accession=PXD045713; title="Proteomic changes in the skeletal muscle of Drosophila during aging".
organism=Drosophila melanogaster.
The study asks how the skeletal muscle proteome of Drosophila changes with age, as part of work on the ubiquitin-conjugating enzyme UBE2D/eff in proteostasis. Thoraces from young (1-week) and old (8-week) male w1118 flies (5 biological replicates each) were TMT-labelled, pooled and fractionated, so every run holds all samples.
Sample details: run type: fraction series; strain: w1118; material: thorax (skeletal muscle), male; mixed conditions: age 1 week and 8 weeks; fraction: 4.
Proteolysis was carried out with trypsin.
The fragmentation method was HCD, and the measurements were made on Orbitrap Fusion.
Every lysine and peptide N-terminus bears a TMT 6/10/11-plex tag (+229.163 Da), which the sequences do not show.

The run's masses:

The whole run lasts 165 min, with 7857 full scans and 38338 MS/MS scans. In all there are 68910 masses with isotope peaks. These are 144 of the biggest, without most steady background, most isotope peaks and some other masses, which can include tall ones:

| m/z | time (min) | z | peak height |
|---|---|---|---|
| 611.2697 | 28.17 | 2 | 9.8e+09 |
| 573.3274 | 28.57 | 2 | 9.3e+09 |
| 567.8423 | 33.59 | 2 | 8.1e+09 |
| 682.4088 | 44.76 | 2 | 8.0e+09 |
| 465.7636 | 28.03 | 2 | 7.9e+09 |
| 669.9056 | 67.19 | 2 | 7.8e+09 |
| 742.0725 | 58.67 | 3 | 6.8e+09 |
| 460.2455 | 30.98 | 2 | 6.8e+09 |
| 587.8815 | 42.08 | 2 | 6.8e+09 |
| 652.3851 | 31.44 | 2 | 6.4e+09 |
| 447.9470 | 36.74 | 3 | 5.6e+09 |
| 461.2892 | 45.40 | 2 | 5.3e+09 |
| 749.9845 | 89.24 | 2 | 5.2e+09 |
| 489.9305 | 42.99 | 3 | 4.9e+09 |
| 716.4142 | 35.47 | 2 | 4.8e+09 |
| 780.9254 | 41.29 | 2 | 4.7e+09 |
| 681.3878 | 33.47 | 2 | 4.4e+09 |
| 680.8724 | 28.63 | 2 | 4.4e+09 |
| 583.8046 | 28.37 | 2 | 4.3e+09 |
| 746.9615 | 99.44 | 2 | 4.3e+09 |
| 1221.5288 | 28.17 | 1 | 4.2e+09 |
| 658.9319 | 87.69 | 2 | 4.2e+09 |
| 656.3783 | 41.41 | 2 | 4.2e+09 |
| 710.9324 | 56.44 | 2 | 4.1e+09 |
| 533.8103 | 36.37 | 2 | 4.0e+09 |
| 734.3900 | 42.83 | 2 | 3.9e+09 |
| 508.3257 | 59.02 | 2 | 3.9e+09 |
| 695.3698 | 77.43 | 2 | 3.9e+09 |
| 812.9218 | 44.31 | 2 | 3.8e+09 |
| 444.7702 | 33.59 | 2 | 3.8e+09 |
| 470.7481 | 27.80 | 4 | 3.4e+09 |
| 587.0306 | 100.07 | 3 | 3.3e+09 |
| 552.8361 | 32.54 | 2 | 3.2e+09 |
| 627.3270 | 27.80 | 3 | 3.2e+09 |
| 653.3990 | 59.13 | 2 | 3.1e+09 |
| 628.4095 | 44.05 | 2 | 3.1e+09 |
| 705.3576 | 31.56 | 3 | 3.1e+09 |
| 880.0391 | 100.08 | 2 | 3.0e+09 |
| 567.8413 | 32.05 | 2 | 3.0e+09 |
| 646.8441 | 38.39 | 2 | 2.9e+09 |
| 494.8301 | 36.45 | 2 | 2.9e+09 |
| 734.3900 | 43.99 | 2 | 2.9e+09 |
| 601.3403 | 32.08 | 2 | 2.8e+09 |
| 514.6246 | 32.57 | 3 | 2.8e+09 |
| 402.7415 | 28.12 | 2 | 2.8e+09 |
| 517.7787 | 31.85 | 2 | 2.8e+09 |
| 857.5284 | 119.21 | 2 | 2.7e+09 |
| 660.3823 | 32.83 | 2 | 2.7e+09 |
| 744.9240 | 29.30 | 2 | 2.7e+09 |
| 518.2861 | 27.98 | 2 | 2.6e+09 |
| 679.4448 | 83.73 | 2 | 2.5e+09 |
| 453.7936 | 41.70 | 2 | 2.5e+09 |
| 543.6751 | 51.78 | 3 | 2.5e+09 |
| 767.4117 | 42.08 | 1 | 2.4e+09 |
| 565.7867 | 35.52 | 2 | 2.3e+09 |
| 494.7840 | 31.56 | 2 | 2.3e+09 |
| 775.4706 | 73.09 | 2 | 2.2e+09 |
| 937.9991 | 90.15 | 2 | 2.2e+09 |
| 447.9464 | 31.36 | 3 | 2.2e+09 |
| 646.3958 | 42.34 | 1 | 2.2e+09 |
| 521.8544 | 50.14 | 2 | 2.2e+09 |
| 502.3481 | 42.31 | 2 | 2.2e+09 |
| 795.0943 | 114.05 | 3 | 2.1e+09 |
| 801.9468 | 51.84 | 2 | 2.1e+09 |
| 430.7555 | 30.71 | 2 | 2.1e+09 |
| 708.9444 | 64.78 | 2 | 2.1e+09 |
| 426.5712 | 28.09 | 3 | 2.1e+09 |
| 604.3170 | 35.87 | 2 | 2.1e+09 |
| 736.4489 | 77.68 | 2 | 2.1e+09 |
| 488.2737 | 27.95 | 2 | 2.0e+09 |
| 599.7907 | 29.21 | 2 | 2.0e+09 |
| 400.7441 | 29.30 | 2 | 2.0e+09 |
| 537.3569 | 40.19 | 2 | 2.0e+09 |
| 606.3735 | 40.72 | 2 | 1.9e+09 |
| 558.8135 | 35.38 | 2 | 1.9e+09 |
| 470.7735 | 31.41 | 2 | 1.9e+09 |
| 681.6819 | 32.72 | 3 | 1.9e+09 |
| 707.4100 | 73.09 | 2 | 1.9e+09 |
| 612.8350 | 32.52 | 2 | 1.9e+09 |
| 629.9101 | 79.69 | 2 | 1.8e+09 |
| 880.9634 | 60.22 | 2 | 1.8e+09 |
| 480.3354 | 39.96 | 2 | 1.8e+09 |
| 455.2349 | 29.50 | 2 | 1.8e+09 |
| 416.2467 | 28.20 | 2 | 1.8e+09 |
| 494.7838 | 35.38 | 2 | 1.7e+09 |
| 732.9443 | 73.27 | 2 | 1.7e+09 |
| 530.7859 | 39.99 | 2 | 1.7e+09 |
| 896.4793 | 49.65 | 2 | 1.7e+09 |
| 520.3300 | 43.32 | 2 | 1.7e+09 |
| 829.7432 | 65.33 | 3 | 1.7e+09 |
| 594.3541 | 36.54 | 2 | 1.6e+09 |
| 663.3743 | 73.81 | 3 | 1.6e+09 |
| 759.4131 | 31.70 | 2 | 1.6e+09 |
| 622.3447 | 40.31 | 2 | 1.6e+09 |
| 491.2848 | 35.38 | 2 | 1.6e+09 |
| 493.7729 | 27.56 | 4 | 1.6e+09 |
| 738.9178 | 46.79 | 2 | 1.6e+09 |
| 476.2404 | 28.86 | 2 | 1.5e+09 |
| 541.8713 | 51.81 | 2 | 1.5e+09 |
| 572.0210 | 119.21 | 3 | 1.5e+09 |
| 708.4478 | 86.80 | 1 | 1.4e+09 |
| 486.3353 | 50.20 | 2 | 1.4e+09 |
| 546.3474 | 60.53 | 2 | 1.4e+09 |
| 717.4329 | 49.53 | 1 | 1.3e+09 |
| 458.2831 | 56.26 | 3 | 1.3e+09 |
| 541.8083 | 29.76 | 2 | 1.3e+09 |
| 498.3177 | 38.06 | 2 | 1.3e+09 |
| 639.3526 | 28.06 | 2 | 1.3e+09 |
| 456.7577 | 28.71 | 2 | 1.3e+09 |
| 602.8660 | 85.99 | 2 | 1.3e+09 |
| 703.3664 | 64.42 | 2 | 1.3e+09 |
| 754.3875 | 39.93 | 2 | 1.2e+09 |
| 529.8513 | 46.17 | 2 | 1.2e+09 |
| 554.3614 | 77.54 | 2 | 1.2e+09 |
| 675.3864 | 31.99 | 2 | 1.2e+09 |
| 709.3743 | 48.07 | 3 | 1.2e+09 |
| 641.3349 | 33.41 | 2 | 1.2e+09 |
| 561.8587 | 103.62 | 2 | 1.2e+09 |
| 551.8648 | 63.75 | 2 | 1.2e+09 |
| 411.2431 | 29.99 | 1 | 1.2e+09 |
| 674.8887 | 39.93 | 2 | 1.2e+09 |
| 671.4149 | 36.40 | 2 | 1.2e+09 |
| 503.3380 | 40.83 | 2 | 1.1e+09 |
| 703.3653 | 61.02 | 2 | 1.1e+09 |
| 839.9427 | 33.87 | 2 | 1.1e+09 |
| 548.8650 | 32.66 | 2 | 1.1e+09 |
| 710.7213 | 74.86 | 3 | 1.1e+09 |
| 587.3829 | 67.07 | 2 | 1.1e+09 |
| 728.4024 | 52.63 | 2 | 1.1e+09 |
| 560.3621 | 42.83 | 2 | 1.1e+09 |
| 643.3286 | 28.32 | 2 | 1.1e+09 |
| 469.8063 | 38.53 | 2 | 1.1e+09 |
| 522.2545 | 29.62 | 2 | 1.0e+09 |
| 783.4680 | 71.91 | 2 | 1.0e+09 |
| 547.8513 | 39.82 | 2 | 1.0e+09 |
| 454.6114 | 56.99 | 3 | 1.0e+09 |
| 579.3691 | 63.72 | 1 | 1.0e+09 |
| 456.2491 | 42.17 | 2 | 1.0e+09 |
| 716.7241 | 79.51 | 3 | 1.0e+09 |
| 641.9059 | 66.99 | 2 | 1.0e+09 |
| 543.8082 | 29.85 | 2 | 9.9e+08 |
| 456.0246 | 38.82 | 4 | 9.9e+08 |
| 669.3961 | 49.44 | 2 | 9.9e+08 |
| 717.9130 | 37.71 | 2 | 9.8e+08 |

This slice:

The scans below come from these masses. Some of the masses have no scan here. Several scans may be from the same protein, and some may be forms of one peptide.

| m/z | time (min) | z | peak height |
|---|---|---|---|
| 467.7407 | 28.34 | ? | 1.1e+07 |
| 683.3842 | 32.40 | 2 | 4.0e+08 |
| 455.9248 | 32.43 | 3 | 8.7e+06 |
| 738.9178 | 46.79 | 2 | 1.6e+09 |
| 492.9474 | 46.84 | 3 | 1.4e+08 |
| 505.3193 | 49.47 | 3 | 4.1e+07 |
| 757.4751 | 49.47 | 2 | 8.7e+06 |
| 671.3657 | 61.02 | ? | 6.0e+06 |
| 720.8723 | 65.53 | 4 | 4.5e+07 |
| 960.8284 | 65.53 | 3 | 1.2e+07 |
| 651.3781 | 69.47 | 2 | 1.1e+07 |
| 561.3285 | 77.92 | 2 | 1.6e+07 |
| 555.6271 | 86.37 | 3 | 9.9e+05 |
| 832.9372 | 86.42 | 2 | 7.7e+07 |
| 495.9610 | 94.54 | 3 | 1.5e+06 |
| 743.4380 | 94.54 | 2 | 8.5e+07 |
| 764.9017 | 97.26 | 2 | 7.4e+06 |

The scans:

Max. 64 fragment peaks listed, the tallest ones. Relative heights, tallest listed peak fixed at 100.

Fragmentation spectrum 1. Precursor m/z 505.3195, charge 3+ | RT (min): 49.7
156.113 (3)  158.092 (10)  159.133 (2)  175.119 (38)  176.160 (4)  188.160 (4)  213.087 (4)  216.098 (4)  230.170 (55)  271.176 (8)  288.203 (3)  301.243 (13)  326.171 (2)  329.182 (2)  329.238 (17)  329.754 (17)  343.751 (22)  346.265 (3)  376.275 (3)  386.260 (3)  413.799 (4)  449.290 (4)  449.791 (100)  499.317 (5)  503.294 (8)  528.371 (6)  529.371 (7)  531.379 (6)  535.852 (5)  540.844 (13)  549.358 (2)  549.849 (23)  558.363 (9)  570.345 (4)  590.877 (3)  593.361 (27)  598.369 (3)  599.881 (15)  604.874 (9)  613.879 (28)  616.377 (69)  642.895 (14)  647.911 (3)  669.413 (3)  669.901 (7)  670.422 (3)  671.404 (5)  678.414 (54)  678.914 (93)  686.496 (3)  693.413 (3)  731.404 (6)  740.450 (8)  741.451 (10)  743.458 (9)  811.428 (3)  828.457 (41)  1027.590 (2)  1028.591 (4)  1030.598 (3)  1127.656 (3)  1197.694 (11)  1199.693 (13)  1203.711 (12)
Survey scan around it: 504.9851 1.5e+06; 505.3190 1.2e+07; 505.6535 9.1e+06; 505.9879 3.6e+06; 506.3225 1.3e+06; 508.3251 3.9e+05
Candidate: VKPDISQLR, almost certain
Identified fragments: 449.791 = b4++, 616.377 = y5, 230.170 = cleaved tag, 828.457 = y7, 175.119 = y1, 613.879 = b7++, 593.361 = y8++, 549.849 = b6++, 343.751 = b2++, 329.238 = b1, 301.243 = a1, 540.844 = b6-H2O++, 158.092 = y1-NH3, 604.874 = b7-H2O++, 503.294 = y4, 271.176 = y2-NH3, 731.404 = y6, 499.317 = prec-H2O+++, 570.345 = internal-KPD, 213.087 = internal-PD, 216.098 = internal-SQ, 670.422 = b8++, 288.203 = y2, 686.496 = b2, 811.428 = y7-NH3, 598.369 = y5-H2O, 326.171 = internal-PDI, 329.182 = internal-ISQ

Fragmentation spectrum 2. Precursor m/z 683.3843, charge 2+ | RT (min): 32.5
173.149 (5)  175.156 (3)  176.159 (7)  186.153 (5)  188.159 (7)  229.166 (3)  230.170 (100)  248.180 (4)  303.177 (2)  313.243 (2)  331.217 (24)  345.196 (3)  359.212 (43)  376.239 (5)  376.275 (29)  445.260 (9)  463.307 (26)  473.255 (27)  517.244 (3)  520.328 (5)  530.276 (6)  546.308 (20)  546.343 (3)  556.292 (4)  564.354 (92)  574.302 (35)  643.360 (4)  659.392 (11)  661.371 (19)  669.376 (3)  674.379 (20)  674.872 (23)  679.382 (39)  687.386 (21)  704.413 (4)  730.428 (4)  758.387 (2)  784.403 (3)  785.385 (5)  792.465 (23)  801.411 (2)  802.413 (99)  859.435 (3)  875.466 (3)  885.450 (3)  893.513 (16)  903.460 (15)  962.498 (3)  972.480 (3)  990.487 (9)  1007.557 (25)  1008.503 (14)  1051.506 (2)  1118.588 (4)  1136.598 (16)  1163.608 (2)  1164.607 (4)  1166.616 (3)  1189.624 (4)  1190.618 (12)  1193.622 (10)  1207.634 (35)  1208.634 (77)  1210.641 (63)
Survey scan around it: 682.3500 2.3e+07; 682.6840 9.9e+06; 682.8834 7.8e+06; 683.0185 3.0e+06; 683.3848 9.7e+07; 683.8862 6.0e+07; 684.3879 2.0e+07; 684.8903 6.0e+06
Candidate: ENTLDTSK, almost certain
Identified fragments: 230.170 = cleaved tag, 802.413 = b5, 564.354 = y3, 359.212 = b1, 679.382 = y4, 574.302 = b3, 376.275 = y1, 473.255 = b2, 463.307 = y2, 1007.557 = y7, 331.217 = a1, 674.872 = prec-NH3++, 792.465 = y5, 687.386 = b4, 674.379 = prec-H2O++, 546.308 = a3, 661.371 = y4-H2O, 893.513 = y6, 903.460 = b6, 659.392 = a4, 990.487 = b7, 445.260 = a2, 785.385 = b5-NH3, 556.292 = b3-H2O, 972.480 = b7-H2O, 546.343 = y3-H2O, 784.403 = b5-H2O, 885.450 = b6-H2O, 875.466 = a6, 669.376 = b4-H2O, 962.498 = a7

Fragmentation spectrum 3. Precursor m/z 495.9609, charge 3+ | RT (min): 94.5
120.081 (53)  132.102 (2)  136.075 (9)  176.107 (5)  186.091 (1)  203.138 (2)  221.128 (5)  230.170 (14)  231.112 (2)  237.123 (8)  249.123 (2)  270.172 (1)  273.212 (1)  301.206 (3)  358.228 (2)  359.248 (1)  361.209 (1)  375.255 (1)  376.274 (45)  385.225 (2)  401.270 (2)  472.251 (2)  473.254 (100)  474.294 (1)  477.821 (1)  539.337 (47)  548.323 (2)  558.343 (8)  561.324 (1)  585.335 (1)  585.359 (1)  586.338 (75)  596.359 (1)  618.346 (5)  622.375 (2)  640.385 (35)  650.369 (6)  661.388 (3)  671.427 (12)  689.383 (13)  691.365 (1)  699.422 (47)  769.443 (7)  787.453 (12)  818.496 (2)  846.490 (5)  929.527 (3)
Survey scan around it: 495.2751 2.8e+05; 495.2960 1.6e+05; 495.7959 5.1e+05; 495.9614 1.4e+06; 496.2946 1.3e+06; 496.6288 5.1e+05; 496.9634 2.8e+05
Candidate: AGDLLFTYK, almost certain
Identified fragments: 473.254 = b3, 586.338 = b4, 120.081 = Imm-F, 539.337 = y2, 699.422 = b5, 376.274 = y1, 640.385 = y3, 230.170 = cleaved tag, 671.427 = a5, 787.453 = y4, 136.075 = Imm-Y, 558.343 = a4, 769.443 = y4-H2O, 221.128 = internal-FT-CO, 846.490 = b6, 301.206 = b1, 929.527 = b7-H2O, 818.496 = a6, 249.123 = internal-FT, 358.228 = b2, 622.375 = y3-H2O, 231.112 = internal-FT-H2O, 385.225 = y4-H2O++, 270.172 = y2++, 359.248 = y1-NH3, 273.212 = a1

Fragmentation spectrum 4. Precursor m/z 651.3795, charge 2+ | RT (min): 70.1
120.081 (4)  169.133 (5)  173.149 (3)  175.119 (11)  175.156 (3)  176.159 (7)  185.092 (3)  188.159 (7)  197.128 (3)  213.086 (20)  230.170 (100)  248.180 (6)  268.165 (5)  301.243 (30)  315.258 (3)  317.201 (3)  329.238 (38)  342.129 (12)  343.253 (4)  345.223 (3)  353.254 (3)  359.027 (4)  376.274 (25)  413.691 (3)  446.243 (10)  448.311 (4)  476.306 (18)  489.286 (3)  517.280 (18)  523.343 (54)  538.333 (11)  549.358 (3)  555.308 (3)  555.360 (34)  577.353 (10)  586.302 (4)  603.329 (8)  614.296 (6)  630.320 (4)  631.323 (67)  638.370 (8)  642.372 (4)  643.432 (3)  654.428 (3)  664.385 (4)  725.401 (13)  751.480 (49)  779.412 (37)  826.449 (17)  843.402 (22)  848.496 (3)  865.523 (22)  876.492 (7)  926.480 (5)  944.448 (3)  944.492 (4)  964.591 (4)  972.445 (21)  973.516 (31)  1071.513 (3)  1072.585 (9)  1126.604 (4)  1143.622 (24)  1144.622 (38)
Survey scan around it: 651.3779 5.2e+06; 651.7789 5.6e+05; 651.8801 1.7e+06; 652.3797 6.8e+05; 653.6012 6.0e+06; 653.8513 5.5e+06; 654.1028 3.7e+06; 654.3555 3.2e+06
Candidate: VFTSDFK, almost certain
Identified fragments: 230.170 = cleaved tag, 523.343 = y2, 329.238 = b1, 779.412 = b5, 973.516 = y6, 301.243 = a1, 376.274 = y1, 476.306 = b2, 826.449 = y5, 725.401 = y4, 577.353 = b3, 638.370 = y3, 926.480 = b6, 664.385 = b4, 448.311 = a2, 120.081 = Imm-F, 642.372 = prec-H2O++, 549.358 = a3

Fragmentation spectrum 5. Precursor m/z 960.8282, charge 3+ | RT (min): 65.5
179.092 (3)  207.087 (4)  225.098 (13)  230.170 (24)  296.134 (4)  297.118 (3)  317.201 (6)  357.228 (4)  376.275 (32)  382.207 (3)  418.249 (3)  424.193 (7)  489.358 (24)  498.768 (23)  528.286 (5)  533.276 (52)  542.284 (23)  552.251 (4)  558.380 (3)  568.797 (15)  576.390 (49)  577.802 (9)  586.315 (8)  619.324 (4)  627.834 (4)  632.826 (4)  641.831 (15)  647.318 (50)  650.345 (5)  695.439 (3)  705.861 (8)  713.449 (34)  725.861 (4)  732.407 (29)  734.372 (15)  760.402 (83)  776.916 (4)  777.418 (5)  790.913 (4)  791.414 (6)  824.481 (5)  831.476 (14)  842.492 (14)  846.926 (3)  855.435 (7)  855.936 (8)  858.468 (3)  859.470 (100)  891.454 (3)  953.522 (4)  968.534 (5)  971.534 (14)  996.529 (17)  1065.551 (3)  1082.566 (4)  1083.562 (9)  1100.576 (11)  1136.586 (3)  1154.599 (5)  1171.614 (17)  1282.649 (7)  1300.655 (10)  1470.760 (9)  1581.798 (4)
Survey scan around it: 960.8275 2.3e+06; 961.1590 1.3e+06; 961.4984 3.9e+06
Candidate: STDNLVHSAQQGLEAEEEHSLK, almost certain
Identified fragments: 859.470 = b6, 760.402 = b5, 533.276 = b3, 647.318 = b4, 576.390 = y3, 713.449 = y4, 376.275 = y1, 732.407 = a5, 489.358 = y2, 230.170 = cleaved tag, 498.768 = b7++, 542.284 = b8++, 996.529 = b7, 1171.614 = y8, 641.831 = b10++, 734.372 = b12++, 568.797 = b9-H2O++, 842.492 = y5, 831.476 = a6, 971.534 = y6, 225.098 = internal-HS, 1100.576 = y7, 1300.655 = y9, 1083.562 = b8, 1470.760 = y11, 577.802 = b9++, 705.861 = b11++, 586.315 = y8++, 855.936 = b14++ 13C, 1282.649 = b10, 855.435 = b14++, 424.193 = internal-HSAQ, 791.414 = b13++ 13C, 317.201 = b1, 968.534 = a7, 1154.599 = b9, 824.481 = y5-H2O, 790.913 = b13++, 1082.566 = y7-H2O, 207.087 = internal-HS-H2O, 357.228 = y4++, 619.324 = a4, 296.134 = internal-HSA, 725.861 = b12-NH3++, 953.522 = y6-H2O, 1581.798 = y12-NH3, 632.826 = b10-H2O++, 418.249 = b2, 846.926 = b14-NH3++, 1065.551 = b8-H2O, 695.439 = y4-H2O, 1136.586 = b9-H2O, 558.380 = y3-H2O

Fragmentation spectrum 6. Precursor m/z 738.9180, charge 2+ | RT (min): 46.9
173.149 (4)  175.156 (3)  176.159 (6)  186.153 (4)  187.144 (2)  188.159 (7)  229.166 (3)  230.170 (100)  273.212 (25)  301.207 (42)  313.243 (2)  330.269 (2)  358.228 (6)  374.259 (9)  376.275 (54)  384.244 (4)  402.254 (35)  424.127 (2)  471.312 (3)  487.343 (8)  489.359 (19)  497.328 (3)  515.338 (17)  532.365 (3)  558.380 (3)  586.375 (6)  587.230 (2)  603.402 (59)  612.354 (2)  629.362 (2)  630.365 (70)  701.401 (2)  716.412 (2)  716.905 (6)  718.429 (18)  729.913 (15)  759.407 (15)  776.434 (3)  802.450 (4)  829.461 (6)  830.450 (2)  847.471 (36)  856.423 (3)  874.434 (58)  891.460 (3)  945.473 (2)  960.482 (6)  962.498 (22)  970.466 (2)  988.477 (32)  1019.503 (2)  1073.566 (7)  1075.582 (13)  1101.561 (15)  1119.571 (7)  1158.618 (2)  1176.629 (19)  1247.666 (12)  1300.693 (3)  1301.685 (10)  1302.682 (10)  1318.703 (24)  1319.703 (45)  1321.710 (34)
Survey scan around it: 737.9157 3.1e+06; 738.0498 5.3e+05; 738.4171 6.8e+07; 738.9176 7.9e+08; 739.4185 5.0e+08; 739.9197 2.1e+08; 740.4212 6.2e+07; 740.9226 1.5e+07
Candidate: ATLDEDNLK, almost certain
Identified fragments: 230.170 = cleaved tag, 630.365 = b4, 603.402 = y3, 874.434 = b6, 376.275 = y1, 301.207 = b1, 847.471 = y5, 402.254 = b2, 988.477 = b7, 273.212 = a1, 962.498 = y6, 489.359 = y2, 1176.629 = y8, 718.429 = y4, 515.338 = b3, 1101.561 = b8, 759.407 = b5, 729.913 = prec-H2O++, 1075.582 = y7, 374.259 = a2, 487.343 = a3, 1073.566 = a8, 960.482 = a7, 586.375 = y3-NH3, 829.461 = y5-H2O, 384.244 = b2-H2O, 856.423 = b6-H2O, 497.328 = b3-H2O, 945.473 = y6-NH3, 970.466 = b7-H2O, 830.450 = y5-NH3, 701.401 = y4-NH3, 612.354 = b4-H2O, 1158.618 = y8-H2O

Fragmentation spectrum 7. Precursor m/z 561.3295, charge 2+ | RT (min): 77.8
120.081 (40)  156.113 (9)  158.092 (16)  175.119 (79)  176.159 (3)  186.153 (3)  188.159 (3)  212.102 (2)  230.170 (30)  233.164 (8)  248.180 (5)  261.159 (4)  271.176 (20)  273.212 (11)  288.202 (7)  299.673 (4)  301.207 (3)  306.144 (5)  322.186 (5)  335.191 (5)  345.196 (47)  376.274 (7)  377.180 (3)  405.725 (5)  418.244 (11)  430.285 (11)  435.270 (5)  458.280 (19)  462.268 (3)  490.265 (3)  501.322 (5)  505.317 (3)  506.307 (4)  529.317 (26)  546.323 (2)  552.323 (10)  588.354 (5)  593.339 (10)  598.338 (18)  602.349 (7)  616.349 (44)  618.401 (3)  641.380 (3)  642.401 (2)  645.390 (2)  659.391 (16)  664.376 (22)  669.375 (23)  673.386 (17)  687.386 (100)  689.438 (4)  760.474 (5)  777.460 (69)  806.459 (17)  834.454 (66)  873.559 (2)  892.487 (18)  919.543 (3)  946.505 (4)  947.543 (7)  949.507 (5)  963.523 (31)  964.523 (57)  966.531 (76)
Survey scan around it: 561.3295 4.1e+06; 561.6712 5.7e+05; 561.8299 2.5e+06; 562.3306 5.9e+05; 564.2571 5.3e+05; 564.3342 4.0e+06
Candidate: DIASAFLR, almost certain
Identified fragments: 687.386 = b5, 175.119 = y1, 777.460 = y7, 834.454 = b6, 345.196 = b1, 616.349 = b4, 120.081 = Imm-F, 230.170 = cleaved tag, 529.317 = b3, 669.375 = b5-H2O, 664.376 = y6, 271.176 = y2-NH3, 458.280 = b2, 598.338 = b4-H2O, 806.459 = a6, 158.092 = y1-NH3, 659.391 = a5, 430.285 = a2, 418.244 = y3-NH3, 552.323 = prec-H2O++, 593.339 = y5, 233.164 = internal-FL-CO, 288.202 = y2, 947.543 = b7, 588.354 = a4, 435.270 = y3, 306.144 = internal-SAF, 501.322 = a3, 506.307 = y4, 261.159 = internal-FL, 377.180 = internal-ASAF, 919.543 = a7

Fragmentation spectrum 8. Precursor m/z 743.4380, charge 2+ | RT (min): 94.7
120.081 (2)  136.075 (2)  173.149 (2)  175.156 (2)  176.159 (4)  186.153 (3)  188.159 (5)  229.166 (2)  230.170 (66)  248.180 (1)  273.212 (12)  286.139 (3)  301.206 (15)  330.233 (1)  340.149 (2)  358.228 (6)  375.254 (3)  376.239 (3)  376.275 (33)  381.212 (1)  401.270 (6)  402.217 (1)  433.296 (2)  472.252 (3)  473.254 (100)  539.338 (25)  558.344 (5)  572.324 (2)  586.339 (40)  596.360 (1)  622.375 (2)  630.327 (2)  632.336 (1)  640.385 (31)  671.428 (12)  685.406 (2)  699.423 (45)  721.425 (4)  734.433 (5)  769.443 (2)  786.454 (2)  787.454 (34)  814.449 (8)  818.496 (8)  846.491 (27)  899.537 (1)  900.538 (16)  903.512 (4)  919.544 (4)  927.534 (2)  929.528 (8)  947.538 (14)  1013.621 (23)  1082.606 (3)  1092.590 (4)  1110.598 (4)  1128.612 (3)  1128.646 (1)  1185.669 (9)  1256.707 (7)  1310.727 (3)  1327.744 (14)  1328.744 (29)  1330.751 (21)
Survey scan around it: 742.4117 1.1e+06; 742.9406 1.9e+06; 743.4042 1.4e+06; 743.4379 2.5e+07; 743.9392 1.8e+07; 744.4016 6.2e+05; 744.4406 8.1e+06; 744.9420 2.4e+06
The same neutral mass as scan 3, in a different charge state and at about the same time. Shared peaks include scan 3's b3, b4, b5, b6, y1, y2, y3 and y4.
Candidate: AGDLLFTYK, almost certain
Identified fragments: 473.254 = b3, 230.170 = cleaved tag, 699.423 = b5, 586.339 = b4, 787.454 = y4, 376.275 = y1, 640.385 = y3, 846.491 = b6, 539.338 = y2, 1013.621 = y6, 900.538 = y5, 301.206 = b1, 947.538 = b7, 273.212 = a1, 671.428 = a5, 1185.669 = y8, 818.496 = a6, 929.528 = b7-H2O, 358.228 = b2, 558.344 = a4, 734.433 = prec-H2O++, 1110.598 = b8, 1092.590 = b8-H2O, 919.544 = a7, 1082.606 = a8, 286.139 = internal-GDL, 120.081 = Imm-F, 136.075 = Imm-Y, 769.443 = y4-H2O, 622.375 = y3-H2O, 330.233 = a2, 1128.646 = y7

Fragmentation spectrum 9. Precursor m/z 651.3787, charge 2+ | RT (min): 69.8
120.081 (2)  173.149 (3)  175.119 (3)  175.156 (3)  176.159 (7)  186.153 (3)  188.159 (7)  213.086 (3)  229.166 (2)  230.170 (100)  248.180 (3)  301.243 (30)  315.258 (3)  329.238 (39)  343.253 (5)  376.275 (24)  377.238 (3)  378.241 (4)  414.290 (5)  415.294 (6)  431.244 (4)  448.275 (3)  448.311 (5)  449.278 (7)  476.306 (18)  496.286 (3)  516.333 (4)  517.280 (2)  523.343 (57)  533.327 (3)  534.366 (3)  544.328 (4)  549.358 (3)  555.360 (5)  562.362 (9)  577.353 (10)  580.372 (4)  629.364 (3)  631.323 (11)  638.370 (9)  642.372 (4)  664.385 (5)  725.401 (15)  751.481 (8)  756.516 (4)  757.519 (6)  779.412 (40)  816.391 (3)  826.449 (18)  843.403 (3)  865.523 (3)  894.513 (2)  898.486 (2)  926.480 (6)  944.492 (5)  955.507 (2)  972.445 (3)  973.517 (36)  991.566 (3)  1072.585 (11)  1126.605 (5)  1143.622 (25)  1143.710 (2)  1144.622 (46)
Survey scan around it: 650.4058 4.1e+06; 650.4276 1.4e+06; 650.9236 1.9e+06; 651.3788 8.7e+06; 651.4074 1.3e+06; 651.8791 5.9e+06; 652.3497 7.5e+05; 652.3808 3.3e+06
The same precursor as scan 4 and at about the same time. The peaks in common include scan 4's b5, b6, y1, y2, y3, y4, y5 and y6.
Candidate: VFTSDFK, almost certain
Identified fragments: 230.170 = cleaved tag, 523.343 = y2, 779.412 = b5, 329.238 = b1, 973.517 = y6, 301.243 = a1, 376.275 = y1, 476.306 = b2, 826.449 = y5, 725.401 = y4, 577.353 = b3, 638.370 = y3, 926.480 = b6, 448.311 = a2, 664.385 = b4, 642.372 = prec-H2O++, 549.358 = a3, 120.081 = Imm-F, 955.507 = y6-H2O, 898.486 = a6

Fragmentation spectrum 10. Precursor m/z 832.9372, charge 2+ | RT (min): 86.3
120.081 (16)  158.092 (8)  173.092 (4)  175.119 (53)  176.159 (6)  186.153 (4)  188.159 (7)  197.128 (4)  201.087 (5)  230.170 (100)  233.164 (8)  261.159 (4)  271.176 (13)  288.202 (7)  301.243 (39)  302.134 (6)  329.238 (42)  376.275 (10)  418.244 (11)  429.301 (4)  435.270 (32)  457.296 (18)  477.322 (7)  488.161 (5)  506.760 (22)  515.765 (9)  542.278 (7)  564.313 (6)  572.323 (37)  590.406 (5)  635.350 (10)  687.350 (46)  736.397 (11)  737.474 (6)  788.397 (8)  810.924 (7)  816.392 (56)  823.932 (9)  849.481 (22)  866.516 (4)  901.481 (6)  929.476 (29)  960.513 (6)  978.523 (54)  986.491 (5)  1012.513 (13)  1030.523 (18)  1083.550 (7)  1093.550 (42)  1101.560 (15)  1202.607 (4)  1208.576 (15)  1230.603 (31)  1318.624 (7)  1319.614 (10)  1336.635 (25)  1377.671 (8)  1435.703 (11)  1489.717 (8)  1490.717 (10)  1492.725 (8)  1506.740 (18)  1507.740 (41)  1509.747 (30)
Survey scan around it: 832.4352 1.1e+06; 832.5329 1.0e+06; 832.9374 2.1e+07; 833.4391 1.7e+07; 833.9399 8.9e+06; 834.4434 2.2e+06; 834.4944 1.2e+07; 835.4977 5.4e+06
Candidate: VQDDELTAEFLR, almost certain
Identified fragments: 230.170 = cleaved tag, 816.392 = b5, 978.523 = y8, 175.119 = y1, 687.350 = b4, 1093.550 = y9, 329.238 = b1, 301.243 = a1, 572.323 = b3, 435.270 = y3, 1230.603 = b9, 929.476 = b6, 1336.635 = y11, 849.481 = y7, 457.296 = b2, 1030.523 = b7, 120.081 = Imm-F, 1101.560 = b8, 1208.576 = y10, 1012.513 = b7-H2O, 271.176 = y2-NH3, 736.397 = y6, 418.244 = y3-NH3, 1319.614 = y11-NH3, 635.350 = y5, 823.932 = prec-H2O++, 158.092 = y1-NH3, 788.397 = a5, 233.164 = internal-FL-CO, 1377.671 = b10, 1083.550 = b8-H2O, 1318.624 = y11-H2O, 288.202 = y2, 302.134 = internal-TAE, 564.313 = y4, 901.481 = a6, 960.513 = y8-H2O, 488.161 = internal-QDDE, 201.087 = internal-AE, 1202.607 = a9, 429.301 = a2, 173.092 = internal-TA, 261.159 = internal-FL

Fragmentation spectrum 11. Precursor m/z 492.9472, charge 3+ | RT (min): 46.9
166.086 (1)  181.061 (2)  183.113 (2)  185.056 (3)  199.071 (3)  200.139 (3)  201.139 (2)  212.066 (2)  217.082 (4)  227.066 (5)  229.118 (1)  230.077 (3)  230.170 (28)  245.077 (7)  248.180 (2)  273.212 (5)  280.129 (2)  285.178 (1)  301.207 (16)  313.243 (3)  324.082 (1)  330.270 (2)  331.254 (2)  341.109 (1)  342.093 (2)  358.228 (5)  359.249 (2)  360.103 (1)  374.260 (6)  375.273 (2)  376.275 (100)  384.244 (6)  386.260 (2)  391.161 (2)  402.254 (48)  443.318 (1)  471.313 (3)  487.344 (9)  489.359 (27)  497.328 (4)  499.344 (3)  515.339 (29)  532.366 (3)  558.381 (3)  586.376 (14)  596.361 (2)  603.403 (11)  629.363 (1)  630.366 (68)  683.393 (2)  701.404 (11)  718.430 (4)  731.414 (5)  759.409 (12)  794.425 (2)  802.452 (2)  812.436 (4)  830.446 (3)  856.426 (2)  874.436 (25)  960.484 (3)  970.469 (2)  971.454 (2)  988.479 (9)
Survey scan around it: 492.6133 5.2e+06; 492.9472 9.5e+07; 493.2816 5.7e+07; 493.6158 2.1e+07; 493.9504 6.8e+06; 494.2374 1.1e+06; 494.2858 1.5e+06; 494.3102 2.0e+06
Same neutral mass as scan 6, in a different charge state and at about the same time. The peaks in common include scan 6's b4, b5, b6, b7, y1, y2, y3 and y4.
Candidate: ATLDEDNLK, almost certain
Identified fragments: 376.275 = y1, 630.366 = b4, 402.254 = b2, 515.339 = b3, 230.170 = cleaved tag, 489.359 = y2, 874.436 = b6, 301.207 = b1, 586.376 = y3-NH3, 759.409 = b5, 701.404 = y4-NH3, 603.403 = y3, 487.344 = a3, 988.479 = b7, 245.077 = internal-DE, 374.260 = a2, 384.244 = b2-H2O, 227.066 = internal-DE-H2O, 273.212 = a1, 731.414 = a5, 217.082 = internal-DE-CO, 497.328 = b3-H2O, 718.430 = y4, 230.077 = internal-DN, 960.484 = a7, 830.446 = y5-NH3, 856.426 = b6-H2O, 359.249 = y1-NH3, 970.469 = b7-H2O, 971.454 = b7-NH3, 342.093 = internal-DED-H2O, 360.103 = internal-DED, 229.118 = internal-LD

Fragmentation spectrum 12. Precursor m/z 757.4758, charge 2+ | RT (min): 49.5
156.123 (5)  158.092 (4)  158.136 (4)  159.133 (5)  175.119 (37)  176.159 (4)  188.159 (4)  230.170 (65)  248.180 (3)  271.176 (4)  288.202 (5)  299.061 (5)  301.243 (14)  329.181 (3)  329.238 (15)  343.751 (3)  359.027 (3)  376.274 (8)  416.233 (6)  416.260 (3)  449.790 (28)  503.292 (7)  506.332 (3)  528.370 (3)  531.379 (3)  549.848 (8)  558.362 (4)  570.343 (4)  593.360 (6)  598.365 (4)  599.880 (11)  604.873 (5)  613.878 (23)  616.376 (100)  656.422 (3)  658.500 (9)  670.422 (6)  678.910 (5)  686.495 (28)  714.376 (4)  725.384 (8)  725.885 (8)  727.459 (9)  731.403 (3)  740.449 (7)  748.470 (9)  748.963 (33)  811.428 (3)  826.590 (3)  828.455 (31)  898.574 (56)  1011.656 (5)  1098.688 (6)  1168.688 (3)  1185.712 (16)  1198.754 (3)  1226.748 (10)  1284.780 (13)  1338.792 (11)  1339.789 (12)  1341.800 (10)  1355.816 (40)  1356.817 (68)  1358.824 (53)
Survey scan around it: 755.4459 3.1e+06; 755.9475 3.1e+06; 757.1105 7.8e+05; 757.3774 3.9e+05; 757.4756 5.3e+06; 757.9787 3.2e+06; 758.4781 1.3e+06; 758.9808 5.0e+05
The same neutral mass as scan 1, in a different charge state and at about the same time. Recurring here: that scan's b8++, y1, y2, y4, y5, y6, y7 and y8++.
Candidate: VKPDISQLR, almost certain
Identified fragments: 616.376 = y5, 230.170 = cleaved tag, 898.574 = b4, 175.119 = y1, 748.963 = prec-NH3++, 828.455 = y7, 686.495 = b2, 449.790 = b4++, 613.878 = b7++, 1185.712 = y8, 329.238 = b1, 301.243 = a1, 1226.748 = b7, 658.500 = a2, 748.470 = prec-H2O++, 549.848 = b6++, 503.292 = y4, 670.422 = b8++, 593.360 = y8++, 1098.688 = b6, 288.202 = y2, 604.873 = b7-H2O++, 1011.656 = b5, 158.092 = y1-NH3, 570.343 = internal-KPD, 271.176 = y2-NH3, 598.365 = y5-H2O, 714.376 = y6-NH3, 506.332 = b5++, 1168.688 = y8-NH3, 811.428 = y7-NH3, 731.403 = y6, 1198.754 = a7, 416.260 = y3, 329.181 = internal-ISQ

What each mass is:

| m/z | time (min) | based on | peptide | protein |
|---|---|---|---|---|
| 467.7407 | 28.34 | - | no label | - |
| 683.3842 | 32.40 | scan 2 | ENTLDTSK | rhea |
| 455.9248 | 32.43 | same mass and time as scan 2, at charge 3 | ENTLDTSK | rhea |
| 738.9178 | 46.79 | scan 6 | ATLDEDNLK | Hsc70-4 |
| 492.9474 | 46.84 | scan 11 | ATLDEDNLK | Hsc70-4 |
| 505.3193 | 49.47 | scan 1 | VKPDISQLR | GM12308p (D0IQG9) |
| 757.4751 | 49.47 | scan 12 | VKPDISQLR | GM12308p (D0IQG9) |
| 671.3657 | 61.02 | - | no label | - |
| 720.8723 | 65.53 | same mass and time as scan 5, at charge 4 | STDNLVHSAQQGLEAEEEHSLK | rhea |
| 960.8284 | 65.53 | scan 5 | STDNLVHSAQQGLEAEEEHSLK | rhea |
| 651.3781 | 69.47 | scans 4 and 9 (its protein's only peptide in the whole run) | VFTSDFK | LD01937p (Q7PLS1) (rests on one peptide) |
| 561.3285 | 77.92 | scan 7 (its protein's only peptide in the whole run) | DIASAFLR | EMC1 (rests on one peptide) |
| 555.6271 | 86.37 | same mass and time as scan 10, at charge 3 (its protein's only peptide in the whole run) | VQDDELTAEFLR | DmTOM1 (rests on one peptide) |
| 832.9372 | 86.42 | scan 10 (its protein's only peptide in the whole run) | VQDDELTAEFLR | DmTOM1 (rests on one peptide) |
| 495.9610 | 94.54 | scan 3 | AGDLLFTYK | GM12308p (D0IQG9) |
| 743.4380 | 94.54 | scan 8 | AGDLLFTYK | GM12308p (D0IQG9) |
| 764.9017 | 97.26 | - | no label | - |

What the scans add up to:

- Scans 1, 3, 8 and 12: 2 peptides of GM12308p (CG32549-RA, D0IQG9). These scans cover residues 314-322 and 540-548 of its 715 residues.
- Scans 2 and 5: 2 peptides of Rhea, isoform B (rhea, Q9VSL8). These scans cover residues 552-559 and 2473-2494 of its 2836 residues.